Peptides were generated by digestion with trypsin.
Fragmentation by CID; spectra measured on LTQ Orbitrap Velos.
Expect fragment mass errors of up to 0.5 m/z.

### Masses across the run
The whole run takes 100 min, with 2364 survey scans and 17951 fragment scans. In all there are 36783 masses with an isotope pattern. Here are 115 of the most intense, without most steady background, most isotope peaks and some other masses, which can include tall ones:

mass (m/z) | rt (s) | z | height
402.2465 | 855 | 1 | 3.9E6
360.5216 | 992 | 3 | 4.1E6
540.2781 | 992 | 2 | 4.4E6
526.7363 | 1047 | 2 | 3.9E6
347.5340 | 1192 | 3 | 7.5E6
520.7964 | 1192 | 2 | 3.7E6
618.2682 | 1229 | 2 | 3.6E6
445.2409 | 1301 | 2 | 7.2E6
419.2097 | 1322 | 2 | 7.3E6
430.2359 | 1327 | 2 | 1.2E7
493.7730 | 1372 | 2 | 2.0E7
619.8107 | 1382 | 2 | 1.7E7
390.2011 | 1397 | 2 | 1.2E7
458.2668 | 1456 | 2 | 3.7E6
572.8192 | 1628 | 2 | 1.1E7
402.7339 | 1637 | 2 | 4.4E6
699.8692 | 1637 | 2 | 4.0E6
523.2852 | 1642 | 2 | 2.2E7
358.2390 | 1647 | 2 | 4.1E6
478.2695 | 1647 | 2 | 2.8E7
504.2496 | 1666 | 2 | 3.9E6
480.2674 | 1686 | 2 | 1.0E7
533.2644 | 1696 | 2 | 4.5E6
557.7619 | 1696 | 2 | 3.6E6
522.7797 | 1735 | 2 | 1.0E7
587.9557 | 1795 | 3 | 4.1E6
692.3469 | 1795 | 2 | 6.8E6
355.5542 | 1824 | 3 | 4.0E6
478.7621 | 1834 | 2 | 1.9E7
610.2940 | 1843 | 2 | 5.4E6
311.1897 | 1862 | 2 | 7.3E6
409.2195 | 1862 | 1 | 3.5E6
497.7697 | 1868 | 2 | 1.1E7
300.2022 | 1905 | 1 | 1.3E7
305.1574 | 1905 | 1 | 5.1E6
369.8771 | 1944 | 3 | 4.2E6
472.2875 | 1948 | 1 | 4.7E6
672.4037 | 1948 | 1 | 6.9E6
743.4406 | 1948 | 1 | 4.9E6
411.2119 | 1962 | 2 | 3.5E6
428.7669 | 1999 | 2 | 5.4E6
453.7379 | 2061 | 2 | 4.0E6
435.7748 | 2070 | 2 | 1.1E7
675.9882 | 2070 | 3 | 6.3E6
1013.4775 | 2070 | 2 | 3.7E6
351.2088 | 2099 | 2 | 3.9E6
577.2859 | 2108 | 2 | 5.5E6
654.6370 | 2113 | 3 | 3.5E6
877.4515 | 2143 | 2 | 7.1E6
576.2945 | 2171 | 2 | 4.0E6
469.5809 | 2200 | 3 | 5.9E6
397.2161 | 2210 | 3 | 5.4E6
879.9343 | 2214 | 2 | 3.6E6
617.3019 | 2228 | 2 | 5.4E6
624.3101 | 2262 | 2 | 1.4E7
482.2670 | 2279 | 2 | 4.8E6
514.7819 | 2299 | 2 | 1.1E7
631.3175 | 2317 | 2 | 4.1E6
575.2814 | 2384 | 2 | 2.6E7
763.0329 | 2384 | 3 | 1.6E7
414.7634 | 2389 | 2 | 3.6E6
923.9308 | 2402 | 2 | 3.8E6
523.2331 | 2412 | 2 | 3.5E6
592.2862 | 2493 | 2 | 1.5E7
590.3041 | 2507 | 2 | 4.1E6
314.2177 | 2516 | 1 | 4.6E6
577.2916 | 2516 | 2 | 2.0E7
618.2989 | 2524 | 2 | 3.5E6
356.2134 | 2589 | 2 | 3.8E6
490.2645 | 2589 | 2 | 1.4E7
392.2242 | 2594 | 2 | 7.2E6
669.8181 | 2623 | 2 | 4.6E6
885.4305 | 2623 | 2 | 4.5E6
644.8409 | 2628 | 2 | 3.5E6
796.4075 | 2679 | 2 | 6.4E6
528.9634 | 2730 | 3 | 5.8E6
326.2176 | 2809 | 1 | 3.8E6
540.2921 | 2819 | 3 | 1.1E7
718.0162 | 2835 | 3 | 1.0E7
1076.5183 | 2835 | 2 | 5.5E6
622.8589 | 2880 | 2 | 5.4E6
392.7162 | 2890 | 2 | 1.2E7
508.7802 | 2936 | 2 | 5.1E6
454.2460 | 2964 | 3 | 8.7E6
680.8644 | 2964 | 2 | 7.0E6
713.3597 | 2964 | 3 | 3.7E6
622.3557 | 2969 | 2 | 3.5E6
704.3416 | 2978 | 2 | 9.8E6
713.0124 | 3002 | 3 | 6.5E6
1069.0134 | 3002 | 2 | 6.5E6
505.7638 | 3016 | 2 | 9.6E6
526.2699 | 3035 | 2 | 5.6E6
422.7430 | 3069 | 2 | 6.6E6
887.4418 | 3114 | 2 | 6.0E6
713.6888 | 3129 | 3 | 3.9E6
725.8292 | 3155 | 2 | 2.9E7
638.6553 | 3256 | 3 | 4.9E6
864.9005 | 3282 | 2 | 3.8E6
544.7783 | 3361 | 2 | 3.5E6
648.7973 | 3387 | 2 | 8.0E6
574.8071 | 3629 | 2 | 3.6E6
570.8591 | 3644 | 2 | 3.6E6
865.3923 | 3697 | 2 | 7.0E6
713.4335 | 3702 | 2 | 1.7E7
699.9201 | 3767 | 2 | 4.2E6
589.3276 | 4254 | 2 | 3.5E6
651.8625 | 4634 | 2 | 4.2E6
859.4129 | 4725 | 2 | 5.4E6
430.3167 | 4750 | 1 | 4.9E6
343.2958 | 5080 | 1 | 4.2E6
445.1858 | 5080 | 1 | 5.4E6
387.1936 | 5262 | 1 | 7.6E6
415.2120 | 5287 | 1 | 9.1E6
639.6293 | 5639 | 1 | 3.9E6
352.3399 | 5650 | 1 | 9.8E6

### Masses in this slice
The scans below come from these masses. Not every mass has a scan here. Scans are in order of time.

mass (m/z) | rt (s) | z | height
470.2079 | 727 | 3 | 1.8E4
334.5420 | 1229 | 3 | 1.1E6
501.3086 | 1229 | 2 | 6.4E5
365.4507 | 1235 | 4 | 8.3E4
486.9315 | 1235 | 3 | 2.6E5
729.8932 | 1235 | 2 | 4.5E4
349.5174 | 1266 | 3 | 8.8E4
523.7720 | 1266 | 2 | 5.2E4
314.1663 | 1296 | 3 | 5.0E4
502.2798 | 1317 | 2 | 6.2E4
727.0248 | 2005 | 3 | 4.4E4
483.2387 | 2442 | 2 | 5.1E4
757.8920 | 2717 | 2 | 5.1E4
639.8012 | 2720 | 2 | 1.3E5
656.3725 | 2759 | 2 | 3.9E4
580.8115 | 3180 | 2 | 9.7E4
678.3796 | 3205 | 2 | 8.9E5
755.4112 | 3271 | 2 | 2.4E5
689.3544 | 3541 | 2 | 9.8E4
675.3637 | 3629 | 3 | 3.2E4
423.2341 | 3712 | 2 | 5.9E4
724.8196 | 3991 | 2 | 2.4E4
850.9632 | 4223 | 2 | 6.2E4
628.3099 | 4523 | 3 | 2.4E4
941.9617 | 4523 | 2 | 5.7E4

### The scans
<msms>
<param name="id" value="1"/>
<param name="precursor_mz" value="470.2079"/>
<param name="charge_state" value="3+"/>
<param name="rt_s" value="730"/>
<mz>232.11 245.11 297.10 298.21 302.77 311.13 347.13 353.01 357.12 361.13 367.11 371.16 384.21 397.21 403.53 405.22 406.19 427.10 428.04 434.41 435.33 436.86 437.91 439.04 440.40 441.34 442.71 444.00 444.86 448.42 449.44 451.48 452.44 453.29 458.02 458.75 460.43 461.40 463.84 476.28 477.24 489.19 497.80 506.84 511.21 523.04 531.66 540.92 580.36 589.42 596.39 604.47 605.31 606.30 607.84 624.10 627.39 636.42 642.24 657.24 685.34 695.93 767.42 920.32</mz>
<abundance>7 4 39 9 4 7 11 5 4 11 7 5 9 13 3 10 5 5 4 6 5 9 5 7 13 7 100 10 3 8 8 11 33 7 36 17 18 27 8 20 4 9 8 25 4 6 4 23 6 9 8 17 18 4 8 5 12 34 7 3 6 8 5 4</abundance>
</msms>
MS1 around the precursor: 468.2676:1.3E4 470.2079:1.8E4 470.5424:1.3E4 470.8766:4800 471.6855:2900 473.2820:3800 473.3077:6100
Peptide candidates:
1) HGSDSGTYDKEGR (0.99)
Identified fragments:
232.11: y2
361.13: y3
489.19: y4
604.47: y5
767.42: y6
384.21: y6++
506.84: y9++
607.84: y11++
636.42: y12++
397.21: b4
642.24: b7
920.32: b9
589.42: b11++
627.39: y12-H2O++

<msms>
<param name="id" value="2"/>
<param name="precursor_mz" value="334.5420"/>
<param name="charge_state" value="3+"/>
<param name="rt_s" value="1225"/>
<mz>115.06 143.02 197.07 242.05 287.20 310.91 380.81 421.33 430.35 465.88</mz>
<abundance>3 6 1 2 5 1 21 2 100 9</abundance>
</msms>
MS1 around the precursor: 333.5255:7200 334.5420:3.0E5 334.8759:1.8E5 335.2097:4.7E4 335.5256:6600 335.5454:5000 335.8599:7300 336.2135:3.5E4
Peptide candidates:
1) AAVSSGIIKR (0.90)
Identified fragments:
380.81: y7++
430.35: y8++
287.20: y8+++
465.88: y9++
143.02: b2
421.33: y8-H2O++
115.06: a2

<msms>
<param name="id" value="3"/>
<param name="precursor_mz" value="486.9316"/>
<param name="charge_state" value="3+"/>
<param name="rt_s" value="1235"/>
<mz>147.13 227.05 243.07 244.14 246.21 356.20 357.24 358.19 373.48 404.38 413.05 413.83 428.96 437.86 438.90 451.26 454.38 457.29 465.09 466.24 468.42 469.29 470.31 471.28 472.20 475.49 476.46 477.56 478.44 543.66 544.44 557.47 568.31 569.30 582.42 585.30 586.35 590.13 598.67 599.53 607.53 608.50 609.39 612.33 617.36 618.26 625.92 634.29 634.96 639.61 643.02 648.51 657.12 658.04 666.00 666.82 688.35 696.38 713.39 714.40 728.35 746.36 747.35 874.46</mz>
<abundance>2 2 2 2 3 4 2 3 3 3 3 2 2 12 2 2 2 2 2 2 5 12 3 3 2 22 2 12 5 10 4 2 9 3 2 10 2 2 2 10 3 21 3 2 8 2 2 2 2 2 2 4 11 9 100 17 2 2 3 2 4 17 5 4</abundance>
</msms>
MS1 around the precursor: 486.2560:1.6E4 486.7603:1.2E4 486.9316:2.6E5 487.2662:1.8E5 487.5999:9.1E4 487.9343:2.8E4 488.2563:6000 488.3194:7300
Peptide candidates:
1) KDELVKEENQVK (0.99)
Identified fragments:
246.21: y2
617.36: y5
746.36: y6
874.46: y7
437.86: y7++
608.50: y10++
666.00: y11++
244.14: b2
585.30: b5
713.39: b6
607.53: b10++
469.29: b4-NH3
568.31: b5-NH3
543.66: b9++ or y9++
657.12: b11++ or y11-H2O++
569.30: b5-NH3 isotope
586.35: b5 isotope
618.26: y5 isotope
747.35: y6 isotope

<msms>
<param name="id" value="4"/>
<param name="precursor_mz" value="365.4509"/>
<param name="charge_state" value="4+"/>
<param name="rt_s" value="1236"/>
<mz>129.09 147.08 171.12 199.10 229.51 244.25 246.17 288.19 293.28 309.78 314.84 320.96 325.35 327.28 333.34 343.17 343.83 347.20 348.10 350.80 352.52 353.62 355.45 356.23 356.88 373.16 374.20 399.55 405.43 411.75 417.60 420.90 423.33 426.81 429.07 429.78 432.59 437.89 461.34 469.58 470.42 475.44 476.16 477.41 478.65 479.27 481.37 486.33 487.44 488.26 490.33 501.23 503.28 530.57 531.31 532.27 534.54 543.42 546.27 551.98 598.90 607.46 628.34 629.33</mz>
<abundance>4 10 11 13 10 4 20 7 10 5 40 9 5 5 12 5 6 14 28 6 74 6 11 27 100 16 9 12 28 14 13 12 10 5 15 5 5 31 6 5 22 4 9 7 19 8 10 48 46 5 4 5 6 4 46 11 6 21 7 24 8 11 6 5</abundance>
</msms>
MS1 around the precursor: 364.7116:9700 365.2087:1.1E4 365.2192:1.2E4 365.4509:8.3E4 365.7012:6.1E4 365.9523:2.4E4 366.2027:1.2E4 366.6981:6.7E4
The same neutral mass as scan 3, in a different charge state and at about the same time. The peaks in common include scan 3's b2, b10++, y2 and y7++.
Peptide candidates:
1) KDELVKEENQVK (0.99)
Identified fragments:
147.08: y1
246.17: y2
437.89: y7++
244.25: b2
373.16: b3
293.28: b5++
543.42: b9++
607.46: b10++
129.09: y1-H2O
356.23: y3-H2O or b3-NH3
486.33: b4 or b8++

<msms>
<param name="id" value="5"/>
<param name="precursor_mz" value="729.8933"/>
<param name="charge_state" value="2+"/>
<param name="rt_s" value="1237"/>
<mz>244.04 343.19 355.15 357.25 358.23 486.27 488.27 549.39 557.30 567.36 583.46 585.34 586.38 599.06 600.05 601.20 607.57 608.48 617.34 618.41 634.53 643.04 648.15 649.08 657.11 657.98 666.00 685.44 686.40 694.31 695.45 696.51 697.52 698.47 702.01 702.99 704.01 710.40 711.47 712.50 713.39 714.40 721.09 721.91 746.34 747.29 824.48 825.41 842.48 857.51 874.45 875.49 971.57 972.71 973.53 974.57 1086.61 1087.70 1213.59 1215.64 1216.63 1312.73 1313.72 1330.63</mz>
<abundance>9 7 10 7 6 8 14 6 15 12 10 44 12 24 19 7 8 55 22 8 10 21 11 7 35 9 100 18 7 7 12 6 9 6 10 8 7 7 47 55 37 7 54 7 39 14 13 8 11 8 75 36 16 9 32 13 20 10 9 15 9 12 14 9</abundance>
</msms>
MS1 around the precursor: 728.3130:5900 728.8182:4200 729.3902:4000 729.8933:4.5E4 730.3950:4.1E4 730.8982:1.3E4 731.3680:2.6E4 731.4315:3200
Same neutral mass as scan 3, in a different charge state and at about the same time. The peaks in common include that scan's b2, b5, y5, y6, y7, y10++ and y11++.
Peptide candidates:
1) KDELVKEENQVK (0.99)
Identified fragments:
488.27: y4
617.34: y5
746.34: y6
874.45: y7
973.53: y8
1086.61: y9
1215.64: y10
608.48: y10++
1330.63: y11
666.00: y11++
244.04: b2
486.27: b4
585.34: b5
842.48: b7
971.57: b8
1213.59: b10
1312.73: b11
857.51: y7-NH3
1313.72: y11-NH3
355.15: b3-H2O
567.36: b5-H2O
695.45: b6-H2O
824.48: b7-H2O
557.30: a5
685.44: a6
657.11: b11++ or y11-H2O++
721.09: parent-H2O++
586.38: b5 isotope
618.41: y5 isotope
747.29: y6 isotope
875.49: y7 isotope
972.71: b8 isotope
974.57: y8 isotope
1087.70: y9 isotope
1216.63: y10 isotope

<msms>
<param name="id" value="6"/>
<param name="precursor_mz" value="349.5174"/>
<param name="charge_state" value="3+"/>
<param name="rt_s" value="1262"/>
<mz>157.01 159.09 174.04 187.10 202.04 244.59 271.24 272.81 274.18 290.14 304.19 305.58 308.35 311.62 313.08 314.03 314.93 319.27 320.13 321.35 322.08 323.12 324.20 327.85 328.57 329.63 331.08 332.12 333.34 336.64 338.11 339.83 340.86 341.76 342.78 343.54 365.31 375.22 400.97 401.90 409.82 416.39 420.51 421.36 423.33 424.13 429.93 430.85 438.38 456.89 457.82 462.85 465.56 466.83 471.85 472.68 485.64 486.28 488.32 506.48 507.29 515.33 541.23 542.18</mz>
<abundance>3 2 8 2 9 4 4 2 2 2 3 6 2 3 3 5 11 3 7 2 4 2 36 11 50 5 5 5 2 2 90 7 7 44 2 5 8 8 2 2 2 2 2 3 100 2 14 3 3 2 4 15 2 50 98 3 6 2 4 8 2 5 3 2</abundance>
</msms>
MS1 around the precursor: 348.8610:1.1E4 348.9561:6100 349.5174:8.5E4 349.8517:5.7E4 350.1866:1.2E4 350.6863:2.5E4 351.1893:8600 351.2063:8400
Peptide candidates:
1) NSYGHITVR (0.99)
Identified fragments:
375.22: y3
488.32: y4
341.76: y6++
423.33: y7++
466.83: y8++
202.04: b2
327.85: b6-H2O++

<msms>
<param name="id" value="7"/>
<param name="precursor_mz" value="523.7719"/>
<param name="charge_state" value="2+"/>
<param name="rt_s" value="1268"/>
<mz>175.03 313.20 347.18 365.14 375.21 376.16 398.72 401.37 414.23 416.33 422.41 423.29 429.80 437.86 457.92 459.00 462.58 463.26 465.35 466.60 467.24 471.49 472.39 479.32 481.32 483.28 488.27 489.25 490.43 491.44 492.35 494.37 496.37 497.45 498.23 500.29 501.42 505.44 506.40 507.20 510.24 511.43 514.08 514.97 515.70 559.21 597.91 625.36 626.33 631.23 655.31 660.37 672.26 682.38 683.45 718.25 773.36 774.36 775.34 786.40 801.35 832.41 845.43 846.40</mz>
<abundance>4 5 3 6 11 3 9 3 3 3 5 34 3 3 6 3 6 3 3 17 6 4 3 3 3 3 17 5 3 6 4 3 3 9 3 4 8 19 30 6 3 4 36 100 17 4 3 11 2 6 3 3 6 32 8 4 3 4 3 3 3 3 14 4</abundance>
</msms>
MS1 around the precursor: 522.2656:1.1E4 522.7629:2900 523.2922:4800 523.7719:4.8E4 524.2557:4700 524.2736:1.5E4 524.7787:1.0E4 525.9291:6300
The same neutral mass as scan 6, at another charge and at about the same time. Recurring here: that scan's y3, y4, y7++ and y8++.
Peptide candidates:
1) NSYGHITVR (0.99)
Identified fragments:
175.03: y1
375.21: y3
488.27: y4
625.36: y5
682.38: y6
845.43: y7
423.29: y7++
466.60: y8++
365.14: b3
559.21: b5
672.26: b6
773.36: b7
347.18: b3-H2O
655.31: b6-NH3
514.97: parent-H2O++
515.70: parent-NH3++
376.16: y3 isotope
489.25: y4 isotope
626.33: y5 isotope
683.45: y6 isotope
846.40: y7 isotope

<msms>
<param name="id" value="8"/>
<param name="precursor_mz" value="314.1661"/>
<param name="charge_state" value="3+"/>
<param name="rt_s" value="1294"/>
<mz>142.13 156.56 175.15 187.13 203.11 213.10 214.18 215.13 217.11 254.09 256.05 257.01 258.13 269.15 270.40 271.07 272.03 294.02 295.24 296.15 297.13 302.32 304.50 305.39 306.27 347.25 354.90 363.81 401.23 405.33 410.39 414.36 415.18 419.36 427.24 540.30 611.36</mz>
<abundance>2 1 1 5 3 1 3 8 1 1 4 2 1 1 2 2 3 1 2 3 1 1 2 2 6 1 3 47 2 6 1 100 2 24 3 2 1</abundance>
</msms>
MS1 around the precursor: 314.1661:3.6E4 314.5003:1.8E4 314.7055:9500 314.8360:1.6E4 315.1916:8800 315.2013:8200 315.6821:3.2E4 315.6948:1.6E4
Peptide candidates:
1) ITDALDHR (0.99)
Identified fragments:
427.24: y3
214.18: y3++
363.81: y6++
414.36: y7++
215.13: b2
295.24: y2-NH3
187.13: a2

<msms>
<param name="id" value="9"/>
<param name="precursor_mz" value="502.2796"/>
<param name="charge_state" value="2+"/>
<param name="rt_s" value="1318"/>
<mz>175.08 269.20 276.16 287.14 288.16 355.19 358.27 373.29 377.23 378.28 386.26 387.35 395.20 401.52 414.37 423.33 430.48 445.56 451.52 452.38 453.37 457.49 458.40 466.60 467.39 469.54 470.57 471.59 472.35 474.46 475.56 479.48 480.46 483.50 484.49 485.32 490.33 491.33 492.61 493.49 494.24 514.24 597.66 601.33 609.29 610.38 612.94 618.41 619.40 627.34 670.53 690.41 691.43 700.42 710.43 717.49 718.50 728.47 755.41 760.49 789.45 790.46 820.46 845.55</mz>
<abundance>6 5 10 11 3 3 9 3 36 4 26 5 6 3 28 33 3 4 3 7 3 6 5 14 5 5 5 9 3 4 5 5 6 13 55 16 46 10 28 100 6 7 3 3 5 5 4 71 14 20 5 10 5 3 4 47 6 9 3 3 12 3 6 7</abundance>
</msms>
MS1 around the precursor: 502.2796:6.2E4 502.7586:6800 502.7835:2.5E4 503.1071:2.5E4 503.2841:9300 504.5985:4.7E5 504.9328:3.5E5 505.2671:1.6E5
Peptide candidates:
1) ASQVQITTR (0.99)
Identified fragments:
175.08: y1
276.16: y2
377.23: y3
490.33: y4
618.41: y5
717.49: y6
845.55: y7
423.33: y7++
287.14: b3
386.26: b4
514.24: b5
627.34: b6
728.47: b7
601.33: y5-NH3
414.37: y7-H2O++
269.20: b3-H2O
609.29: b6-H2O
610.38: b6-NH3
710.43: b7-H2O
358.27: a4
493.49: parent-H2O++
378.28: y3 isotope
387.35: b4 isotope
491.33: y4 isotope
619.40: y5 isotope
718.50: y6 isotope

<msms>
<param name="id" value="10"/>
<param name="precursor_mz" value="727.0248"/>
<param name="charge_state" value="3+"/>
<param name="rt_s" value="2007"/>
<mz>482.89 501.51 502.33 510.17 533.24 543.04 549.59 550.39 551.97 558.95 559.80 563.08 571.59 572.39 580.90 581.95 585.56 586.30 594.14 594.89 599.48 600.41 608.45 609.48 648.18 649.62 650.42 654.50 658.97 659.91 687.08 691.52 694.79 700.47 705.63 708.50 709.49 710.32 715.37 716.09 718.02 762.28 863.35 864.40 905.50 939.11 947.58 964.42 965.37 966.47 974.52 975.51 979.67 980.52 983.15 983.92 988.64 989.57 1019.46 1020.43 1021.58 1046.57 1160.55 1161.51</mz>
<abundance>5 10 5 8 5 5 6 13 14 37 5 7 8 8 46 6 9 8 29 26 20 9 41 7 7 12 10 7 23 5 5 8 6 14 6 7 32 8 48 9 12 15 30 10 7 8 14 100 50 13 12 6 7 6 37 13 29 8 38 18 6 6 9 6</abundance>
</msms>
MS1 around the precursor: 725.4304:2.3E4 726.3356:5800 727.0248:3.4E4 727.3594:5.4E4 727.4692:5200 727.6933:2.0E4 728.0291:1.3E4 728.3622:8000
Peptide candidates:
1) LTAGGRGEYNPVTTNDTEVGK (0.99)
Identified fragments:
533.24: y5
648.18: y6
762.28: y7
863.35: y8
964.42: y9
482.89: y9++
1160.55: y11
580.90: y11++
594.14: y16+++
947.58: y18++
983.15: y19++
905.50: b9
1019.46: b10
510.17: b10++
558.95: b11++
608.45: b12++
658.97: b13++
709.49: b14++
939.11: b18++
988.64: b19++
599.48: b12-H2O++
700.47: b14-H2O++
864.40: y8 isotope
965.37: y9 isotope
1020.43: b10 isotope
1161.51: y11 isotope

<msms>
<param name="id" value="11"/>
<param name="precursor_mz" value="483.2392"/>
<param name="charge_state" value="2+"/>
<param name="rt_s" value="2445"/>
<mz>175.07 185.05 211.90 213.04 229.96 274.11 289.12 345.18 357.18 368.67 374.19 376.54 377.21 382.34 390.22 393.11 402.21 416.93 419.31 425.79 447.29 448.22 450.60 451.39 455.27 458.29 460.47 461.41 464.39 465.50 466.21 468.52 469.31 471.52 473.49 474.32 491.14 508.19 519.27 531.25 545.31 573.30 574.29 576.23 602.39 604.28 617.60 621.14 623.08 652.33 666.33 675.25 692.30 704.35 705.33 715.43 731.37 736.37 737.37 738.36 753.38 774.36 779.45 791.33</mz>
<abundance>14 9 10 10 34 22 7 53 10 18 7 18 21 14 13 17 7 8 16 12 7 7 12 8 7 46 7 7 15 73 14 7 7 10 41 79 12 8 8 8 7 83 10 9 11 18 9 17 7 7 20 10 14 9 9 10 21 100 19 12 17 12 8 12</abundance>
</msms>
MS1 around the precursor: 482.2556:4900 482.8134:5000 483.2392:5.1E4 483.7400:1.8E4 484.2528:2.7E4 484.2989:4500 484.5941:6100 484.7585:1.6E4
Peptide candidates:
1) DNYDLAVR (0.98)
Identified fragments:
175.07: y1
274.11: y2
345.18: y3
458.29: y4
573.30: y5
736.37: y6
368.67: y6++
425.79: y7++
229.96: b2
393.11: b3
508.19: b4
621.14: b5
692.30: b6
791.33: b7
491.14: b4-NH3
675.25: b6-NH3
474.32: parent-H2O++
574.29: y5 isotope
737.37: y6 isotope

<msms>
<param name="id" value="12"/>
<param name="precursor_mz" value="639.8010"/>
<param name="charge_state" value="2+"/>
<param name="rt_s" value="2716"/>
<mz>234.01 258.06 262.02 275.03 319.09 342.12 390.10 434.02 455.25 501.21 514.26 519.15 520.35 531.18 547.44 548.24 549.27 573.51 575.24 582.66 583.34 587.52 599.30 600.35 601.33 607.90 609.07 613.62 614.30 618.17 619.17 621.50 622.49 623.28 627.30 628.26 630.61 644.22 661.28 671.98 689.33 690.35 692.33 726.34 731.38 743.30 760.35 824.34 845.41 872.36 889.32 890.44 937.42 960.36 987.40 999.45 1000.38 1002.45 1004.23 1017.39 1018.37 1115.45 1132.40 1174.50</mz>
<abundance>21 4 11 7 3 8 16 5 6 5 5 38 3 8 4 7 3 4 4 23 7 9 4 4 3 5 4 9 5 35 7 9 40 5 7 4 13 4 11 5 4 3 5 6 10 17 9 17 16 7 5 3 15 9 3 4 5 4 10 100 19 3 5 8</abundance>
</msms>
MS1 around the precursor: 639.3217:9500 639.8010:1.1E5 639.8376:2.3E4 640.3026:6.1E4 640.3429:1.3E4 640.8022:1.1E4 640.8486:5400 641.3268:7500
Peptide candidates:
1) NFGDNLVEDQK (0.99)
Identified fragments:
275.03: y2
390.10: y3
519.15: y4
618.17: y5
731.38: y6
845.41: y7
960.36: y8
1017.39: y9
582.66: y10++
262.02: b2
319.09: b3
434.02: b4
548.24: b5
661.28: b6
760.35: b7
889.32: b8
1004.23: b9
1132.40: b10
258.06: y2-NH3
501.21: y4-H2O
999.45: y9-H2O
1000.38: y9-NH3
531.18: b5-NH3
644.22: b6-NH3
743.30: b7-NH3
872.36: b8-NH3
987.40: b9-NH3
1115.45: b10-NH3
234.01: a2
630.61: parent-H2O++
520.35: y4 isotope
549.27: b5 isotope
619.17: y5 isotope
890.44: b8 isotope
1018.37: y9 isotope

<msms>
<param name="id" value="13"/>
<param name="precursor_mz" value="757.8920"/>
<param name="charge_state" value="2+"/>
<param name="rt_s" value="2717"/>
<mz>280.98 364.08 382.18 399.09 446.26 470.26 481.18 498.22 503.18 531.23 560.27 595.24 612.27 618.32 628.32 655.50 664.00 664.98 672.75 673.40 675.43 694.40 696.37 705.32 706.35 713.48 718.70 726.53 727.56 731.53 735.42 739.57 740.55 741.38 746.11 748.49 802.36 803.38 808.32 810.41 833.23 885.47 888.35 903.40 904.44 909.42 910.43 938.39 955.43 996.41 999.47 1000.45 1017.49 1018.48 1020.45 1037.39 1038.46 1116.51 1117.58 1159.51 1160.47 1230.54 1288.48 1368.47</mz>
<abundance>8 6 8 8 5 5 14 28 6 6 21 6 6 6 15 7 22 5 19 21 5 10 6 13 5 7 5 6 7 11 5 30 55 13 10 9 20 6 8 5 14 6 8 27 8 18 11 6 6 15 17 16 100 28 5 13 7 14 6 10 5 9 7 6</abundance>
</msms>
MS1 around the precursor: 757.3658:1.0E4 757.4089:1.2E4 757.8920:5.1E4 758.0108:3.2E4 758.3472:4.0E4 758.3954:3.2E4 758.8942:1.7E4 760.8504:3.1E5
Peptide candidates:
1) AVNNVNTEINDALK (0.99)
Identified fragments:
446.26: y4
560.27: y5
673.40: y6
802.36: y7
903.40: y8
1017.49: y9
1116.51: y10
1230.54: y11
672.75: y12++
399.09: b4
498.22: b5
612.27: b6
955.43: b9
885.47: y8-H2O
999.47: y9-H2O
664.00: y12-H2O++
382.18: b4-NH3
481.18: b5-NH3
595.24: b6-NH3
696.37: b7-NH3
938.39: b9-NH3
470.26: a5
803.38: y7 isotope
904.44: y8 isotope
1018.48: y9 isotope
1117.58: y10 isotope

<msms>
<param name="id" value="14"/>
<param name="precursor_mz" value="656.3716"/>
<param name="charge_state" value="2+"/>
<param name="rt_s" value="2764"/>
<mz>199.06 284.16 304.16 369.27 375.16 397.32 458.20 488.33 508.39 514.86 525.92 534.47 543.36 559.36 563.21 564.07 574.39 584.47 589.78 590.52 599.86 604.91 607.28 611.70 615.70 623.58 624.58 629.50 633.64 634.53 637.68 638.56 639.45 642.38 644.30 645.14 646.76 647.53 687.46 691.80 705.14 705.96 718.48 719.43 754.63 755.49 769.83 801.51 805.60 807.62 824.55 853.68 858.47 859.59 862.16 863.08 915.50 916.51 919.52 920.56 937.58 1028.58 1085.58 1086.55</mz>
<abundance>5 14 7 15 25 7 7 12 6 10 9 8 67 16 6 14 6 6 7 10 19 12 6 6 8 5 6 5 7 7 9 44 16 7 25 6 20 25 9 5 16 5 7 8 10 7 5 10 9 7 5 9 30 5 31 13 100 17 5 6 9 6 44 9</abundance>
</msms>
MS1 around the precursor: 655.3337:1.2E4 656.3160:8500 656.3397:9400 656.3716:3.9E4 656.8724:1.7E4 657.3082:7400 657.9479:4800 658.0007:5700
Peptide candidates:
1) LIGLGGNQALAER (0.99)
Identified fragments:
304.16: y2
375.16: y3
488.33: y4
559.36: y5
687.46: y6
801.51: y7
858.47: y8
915.50: y9
1028.58: y10
514.86: y10++
1085.58: y11
543.36: y11++
599.86: y12++
284.16: b3
397.32: b4
824.55: b9
937.58: b10
919.52: b10-H2O
920.56: b10-NH3
369.27: a4
647.53: parent-H2O++
859.59: y8 isotope
916.51: y9 isotope
1086.55: y11 isotope

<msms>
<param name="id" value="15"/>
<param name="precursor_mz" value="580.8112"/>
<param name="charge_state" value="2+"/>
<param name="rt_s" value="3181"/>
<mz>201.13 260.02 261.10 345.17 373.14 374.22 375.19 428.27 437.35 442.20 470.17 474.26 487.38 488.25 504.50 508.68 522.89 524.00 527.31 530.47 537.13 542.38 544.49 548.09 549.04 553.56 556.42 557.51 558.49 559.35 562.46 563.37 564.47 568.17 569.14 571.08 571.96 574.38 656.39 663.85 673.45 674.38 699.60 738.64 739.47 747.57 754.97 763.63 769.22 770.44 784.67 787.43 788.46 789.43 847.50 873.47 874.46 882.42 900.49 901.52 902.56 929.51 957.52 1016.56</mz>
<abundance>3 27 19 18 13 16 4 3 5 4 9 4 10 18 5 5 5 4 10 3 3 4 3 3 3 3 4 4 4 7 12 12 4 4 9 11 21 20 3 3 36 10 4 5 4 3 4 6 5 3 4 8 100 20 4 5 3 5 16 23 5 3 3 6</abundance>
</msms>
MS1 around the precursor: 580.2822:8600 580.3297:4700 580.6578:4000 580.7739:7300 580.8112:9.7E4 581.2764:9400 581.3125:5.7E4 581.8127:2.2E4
Peptide candidates:
1) SGDIDVSLIGGK (0.99)
Identified fragments:
374.22: y4
487.38: y5
574.38: y6
673.45: y7
788.46: y8
901.52: y9
1016.56: y10
260.02: b3
373.14: b4
488.25: b5
787.43: b8
900.49: b9
957.52: b10
556.42: y6-H2O
470.17: b5-H2O
882.42: b9-H2O
345.17: a4
929.51: a10
571.96: parent-H2O++
375.19: y4 isotope
789.43: y8 isotope
902.56: y9 isotope

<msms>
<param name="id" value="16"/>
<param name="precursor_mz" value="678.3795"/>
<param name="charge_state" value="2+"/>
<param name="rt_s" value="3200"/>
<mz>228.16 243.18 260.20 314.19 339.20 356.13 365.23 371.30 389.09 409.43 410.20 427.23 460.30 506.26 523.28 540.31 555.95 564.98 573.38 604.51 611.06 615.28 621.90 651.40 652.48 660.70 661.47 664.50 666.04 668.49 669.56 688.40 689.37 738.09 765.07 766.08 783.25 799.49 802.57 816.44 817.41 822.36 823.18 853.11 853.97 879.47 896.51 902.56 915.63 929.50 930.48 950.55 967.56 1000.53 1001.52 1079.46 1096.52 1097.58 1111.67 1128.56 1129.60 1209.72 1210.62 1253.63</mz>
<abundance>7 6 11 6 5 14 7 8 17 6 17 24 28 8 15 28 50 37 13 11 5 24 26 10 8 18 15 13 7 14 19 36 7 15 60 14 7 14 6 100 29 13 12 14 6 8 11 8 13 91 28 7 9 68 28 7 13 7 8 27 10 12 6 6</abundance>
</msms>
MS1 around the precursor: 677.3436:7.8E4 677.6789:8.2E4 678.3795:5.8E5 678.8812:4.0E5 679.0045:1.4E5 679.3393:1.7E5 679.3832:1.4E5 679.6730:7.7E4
Peptide candidates:
1) LNQAIQDIAELK (0.99)
Identified fragments:
260.20: y2
389.09: y3
460.30: y4
573.38: y5
688.40: y6
816.44: y7
929.50: y8
1000.53: y9
1128.56: y10
564.98: y10++
621.90: y11++
228.16: b2
356.13: b3
427.23: b4
540.31: b5
668.49: b6
783.25: b7
896.51: b8
967.56: b9
1096.52: b10
1209.72: b11
243.18: y2-NH3
371.30: y3-H2O
555.95: y10-H2O++
339.20: b3-NH3
410.20: b4-NH3
523.28: b5-NH3
651.40: b6-NH3
879.47: b8-NH3
950.55: b9-NH3
1079.46: b10-NH3
669.56: parent-H2O++
689.37: y6 isotope
817.41: y7 isotope
930.48: y8 isotope
1001.52: y9 isotope
1097.58: b10 isotope
1129.60: y10 isotope
1210.62: b11 isotope

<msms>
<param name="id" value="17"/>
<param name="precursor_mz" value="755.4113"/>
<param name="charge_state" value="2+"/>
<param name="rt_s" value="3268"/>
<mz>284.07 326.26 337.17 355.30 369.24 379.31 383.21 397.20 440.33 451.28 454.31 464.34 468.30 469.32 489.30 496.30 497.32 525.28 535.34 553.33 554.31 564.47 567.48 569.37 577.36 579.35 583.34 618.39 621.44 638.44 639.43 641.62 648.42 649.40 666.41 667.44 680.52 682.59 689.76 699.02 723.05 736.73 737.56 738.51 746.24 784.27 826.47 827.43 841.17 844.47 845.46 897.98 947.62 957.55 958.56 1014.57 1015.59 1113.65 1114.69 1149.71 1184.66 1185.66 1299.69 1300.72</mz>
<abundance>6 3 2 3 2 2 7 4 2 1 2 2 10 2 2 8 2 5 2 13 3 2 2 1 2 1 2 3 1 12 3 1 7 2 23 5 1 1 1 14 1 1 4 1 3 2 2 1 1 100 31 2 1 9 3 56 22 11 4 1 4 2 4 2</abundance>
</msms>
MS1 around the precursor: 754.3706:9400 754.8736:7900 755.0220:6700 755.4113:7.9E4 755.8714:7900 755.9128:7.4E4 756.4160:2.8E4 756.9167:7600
Peptide candidates:
1) LPDAVGIPEEQLTK (0.99)
Identified fragments:
489.30: y4
618.39: y5
844.47: y7
957.55: y8
1014.57: y9
1113.65: y10
1184.66: y11
1299.69: y12
699.02: y13++
326.26: b3
397.20: b4
496.30: b5
553.33: b6
666.41: b7
826.47: y7-H2O
535.34: b6-H2O
648.42: b7-H2O
369.24: a4
468.30: a5
525.28: a6
638.44: a7
497.32: b5 isotope
554.31: b6 isotope
667.44: b7 isotope
845.46: y7 isotope
958.56: y8 isotope
1015.59: y9 isotope
1114.69: y10 isotope
1185.66: y11 isotope
1300.72: y12 isotope

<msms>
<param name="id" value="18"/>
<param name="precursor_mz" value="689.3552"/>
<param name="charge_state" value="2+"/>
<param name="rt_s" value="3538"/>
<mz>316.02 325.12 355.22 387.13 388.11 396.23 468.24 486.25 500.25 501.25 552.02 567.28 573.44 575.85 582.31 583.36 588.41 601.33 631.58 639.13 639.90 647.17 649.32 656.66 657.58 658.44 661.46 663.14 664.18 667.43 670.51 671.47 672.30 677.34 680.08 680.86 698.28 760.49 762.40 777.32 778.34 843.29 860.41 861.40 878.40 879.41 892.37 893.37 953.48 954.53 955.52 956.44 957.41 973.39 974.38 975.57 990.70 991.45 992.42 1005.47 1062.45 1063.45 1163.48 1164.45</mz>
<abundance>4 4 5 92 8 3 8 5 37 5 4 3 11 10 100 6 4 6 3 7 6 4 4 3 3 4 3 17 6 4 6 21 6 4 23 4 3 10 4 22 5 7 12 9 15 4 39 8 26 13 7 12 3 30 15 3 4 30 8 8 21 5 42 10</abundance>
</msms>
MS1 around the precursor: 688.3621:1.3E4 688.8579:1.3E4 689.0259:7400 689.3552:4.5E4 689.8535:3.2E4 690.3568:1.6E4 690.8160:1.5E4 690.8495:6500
Peptide candidates:
1) TITGLDNYLPDR (0.99)
Identified fragments:
387.13: y3
500.25: y4
663.14: y5
777.32: y6
892.37: y7
1005.47: y8
1062.45: y9
1163.48: y10
582.31: y10++
316.02: b3
486.25: b5
601.33: b6
878.40: b8
991.45: b9
573.44: y10-H2O++
355.22: b4-H2O
468.24: b5-H2O
698.28: b7-NH3
860.41: b8-H2O
973.39: b9-H2O
680.08: parent-H2O++
388.11: y3 isotope
501.25: y4 isotope
664.18: y5 isotope
778.34: y6 isotope
879.41: b8 isotope
893.37: y7 isotope
992.42: b9 isotope
1063.45: y9 isotope
1164.45: y10 isotope

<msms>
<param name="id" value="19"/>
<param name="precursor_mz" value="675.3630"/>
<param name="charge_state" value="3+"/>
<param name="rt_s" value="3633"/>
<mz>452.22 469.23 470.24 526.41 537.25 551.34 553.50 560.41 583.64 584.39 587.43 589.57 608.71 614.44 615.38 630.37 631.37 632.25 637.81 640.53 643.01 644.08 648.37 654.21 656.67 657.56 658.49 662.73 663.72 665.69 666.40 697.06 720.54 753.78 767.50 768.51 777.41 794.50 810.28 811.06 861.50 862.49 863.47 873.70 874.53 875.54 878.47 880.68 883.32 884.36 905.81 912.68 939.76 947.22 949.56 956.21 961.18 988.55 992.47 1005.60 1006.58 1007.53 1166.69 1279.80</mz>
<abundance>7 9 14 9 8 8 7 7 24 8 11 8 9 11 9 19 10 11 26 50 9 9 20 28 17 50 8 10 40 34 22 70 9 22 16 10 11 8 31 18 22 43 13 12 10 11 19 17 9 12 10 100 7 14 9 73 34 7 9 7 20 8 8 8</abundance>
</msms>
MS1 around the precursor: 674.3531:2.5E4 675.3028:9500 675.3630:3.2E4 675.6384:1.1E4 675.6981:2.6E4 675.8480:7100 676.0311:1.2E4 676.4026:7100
Peptide candidates:
1) LSGM[+15.9949]NLIIDDTDHPLIIK (0.99)
Identified fragments:
720.54: y6
526.41: y9++
1166.69: y10
1279.80: y11
640.53: y11++
697.06: y12++
753.78: y13++
810.28: y14++
884.36: y15++
912.68: y16++
956.21: y17++
637.81: y17+++
632.25: b6
939.76: b17++

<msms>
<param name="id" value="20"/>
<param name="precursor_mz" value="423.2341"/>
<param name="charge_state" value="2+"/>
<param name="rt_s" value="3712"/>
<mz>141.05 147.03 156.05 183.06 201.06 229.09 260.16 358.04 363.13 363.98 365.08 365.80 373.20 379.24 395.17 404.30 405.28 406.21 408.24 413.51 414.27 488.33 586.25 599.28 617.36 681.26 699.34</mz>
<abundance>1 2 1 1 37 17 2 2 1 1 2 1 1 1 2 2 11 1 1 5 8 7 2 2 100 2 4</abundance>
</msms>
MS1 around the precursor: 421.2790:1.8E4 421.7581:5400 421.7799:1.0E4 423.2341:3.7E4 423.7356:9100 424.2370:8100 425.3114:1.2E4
Peptide candidates:
1) DIEN[+0.9840]LIK (0.99)
Identified fragments:
147.03: y1
260.16: y2
488.33: y4
617.36: y5
229.09: b2
586.25: b5
699.34: b6
201.06: a2
414.27: parent-H2O++

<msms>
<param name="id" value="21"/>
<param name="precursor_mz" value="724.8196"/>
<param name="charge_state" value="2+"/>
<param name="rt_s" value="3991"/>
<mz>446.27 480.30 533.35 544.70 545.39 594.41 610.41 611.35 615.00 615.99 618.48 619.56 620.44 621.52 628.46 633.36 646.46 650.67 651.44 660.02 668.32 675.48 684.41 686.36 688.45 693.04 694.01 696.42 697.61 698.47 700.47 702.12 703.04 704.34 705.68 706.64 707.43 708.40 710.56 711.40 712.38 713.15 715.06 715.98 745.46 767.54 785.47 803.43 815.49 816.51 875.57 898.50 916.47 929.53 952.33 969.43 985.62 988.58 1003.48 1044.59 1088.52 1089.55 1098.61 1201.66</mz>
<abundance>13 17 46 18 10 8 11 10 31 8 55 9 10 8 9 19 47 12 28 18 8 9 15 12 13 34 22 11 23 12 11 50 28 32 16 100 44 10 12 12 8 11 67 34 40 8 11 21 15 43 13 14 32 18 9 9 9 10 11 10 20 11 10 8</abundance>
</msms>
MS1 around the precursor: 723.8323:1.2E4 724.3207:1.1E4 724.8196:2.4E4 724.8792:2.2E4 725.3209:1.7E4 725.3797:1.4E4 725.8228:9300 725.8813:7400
Peptide candidates: unidentified

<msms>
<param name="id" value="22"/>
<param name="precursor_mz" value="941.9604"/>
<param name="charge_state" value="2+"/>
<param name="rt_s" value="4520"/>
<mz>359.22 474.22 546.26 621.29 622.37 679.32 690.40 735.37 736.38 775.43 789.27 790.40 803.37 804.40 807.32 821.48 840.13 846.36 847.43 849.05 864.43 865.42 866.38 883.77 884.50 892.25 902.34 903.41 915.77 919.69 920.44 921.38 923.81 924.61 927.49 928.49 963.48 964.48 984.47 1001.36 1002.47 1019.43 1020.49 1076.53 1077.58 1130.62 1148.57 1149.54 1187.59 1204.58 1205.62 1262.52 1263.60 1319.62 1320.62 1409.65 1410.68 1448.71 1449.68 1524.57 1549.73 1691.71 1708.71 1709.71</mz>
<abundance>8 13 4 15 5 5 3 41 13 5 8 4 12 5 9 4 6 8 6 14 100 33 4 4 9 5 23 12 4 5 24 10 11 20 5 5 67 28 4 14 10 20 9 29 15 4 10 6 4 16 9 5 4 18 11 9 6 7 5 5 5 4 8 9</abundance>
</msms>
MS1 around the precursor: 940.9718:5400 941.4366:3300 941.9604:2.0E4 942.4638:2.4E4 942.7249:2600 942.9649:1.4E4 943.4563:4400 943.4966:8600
Peptide candidates:
1) VSFTEDQLVENFDALR (0.99)
Identified fragments:
359.22: y3
474.22: y4
621.29: y5
735.37: y6
864.43: y7
963.48: y8
1076.53: y9
1204.58: y10
1319.62: y11
1448.71: y12
1549.73: y13
775.43: y13++
849.05: y14++
679.32: b6
807.32: b7
920.44: b8
1019.43: b9
1148.57: b10
1262.52: b11
1409.65: b12
1524.57: b13
1708.71: b15
846.36: y7-H2O
1187.59: y10-NH3
546.26: b5-H2O
789.27: b7-H2O
902.34: b8-H2O
1001.36: b9-H2O
1130.62: b10-H2O
1691.71: b15-NH3
622.37: y5 isotope
736.38: y6 isotope
865.42: y7 isotope
921.38: b8 isotope
964.48: y8 isotope
1020.49: b9 isotope
1077.58: y9 isotope
1149.54: b10 isotope
1205.62: y10 isotope
1263.60: b11 isotope
1320.62: y11 isotope
1410.68: b12 isotope
1449.68: y12 isotope
1709.71: b15 isotope

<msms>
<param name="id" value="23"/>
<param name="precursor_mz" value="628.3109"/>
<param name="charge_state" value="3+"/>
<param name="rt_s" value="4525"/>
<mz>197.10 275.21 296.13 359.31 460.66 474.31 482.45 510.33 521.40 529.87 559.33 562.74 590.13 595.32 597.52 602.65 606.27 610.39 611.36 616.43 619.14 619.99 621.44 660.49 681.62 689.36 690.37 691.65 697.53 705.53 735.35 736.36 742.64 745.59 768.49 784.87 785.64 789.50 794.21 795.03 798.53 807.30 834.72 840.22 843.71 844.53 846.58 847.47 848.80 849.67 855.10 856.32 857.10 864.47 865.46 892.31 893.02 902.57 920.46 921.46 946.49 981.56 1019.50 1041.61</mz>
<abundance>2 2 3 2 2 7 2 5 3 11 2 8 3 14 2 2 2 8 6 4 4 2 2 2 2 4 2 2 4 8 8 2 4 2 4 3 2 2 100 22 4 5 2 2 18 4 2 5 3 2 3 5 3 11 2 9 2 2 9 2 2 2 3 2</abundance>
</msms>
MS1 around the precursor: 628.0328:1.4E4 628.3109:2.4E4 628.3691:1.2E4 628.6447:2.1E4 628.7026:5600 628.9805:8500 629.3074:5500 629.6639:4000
Same neutral mass as scan 22, at another charge and at about the same time. Recurring here: scan 22's b7, b8, b9, y4, y5, y6 and y7.
Peptide candidates:
1) VSFTEDQLVENFDALR (0.99)
Identified fragments:
474.31: y4
621.44: y5
735.35: y6
864.47: y7
482.45: y8++
892.31: y15++
807.30: b7
920.46: b8
1019.50: b9
510.33: b9++
705.53: b12++
798.53: b14++
855.10: b15++
529.87: y9-H2O++
736.36: y6 isotope
865.46: y7 isotope
921.46: b8 isotope

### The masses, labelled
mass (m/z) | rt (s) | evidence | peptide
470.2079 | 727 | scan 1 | HGSDSGTYDKEGR
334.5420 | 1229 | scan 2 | AAVSSGIIKR
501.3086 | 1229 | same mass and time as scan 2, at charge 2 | AAVSSGIIKR
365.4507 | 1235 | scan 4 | KDELVKEENQVK
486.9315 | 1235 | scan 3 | KDELVKEENQVK
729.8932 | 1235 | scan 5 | KDELVKEENQVK
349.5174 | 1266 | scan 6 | NSYGHITVR
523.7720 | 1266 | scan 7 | NSYGHITVR
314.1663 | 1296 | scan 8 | ITDALDHR
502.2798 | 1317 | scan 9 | ASQVQITTR
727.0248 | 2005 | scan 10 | LTAGGRGEYNPVTTNDTEVGK
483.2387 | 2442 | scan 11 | DNYDLAVR
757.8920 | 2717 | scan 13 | AVNNVNTEINDALK
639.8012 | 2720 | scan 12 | NFGDNLVEDQK
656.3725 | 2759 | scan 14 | LIGLGGNQALAER
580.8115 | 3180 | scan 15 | SGDIDVSLIGGK
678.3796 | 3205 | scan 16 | LNQAIQDIAELK
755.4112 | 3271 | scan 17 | LPDAVGIPEEQLTK
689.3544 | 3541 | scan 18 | TITGLDNYLPDR
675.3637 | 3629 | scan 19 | LSGM[+15.9949]NLIIDDTDHPLIIK
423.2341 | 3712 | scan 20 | DIEN[+0.9840]LIK
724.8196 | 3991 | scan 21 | unassigned
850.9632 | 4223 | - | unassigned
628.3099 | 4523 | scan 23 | VSFTEDQLVENFDALR
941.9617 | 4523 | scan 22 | VSFTEDQLVENFDALR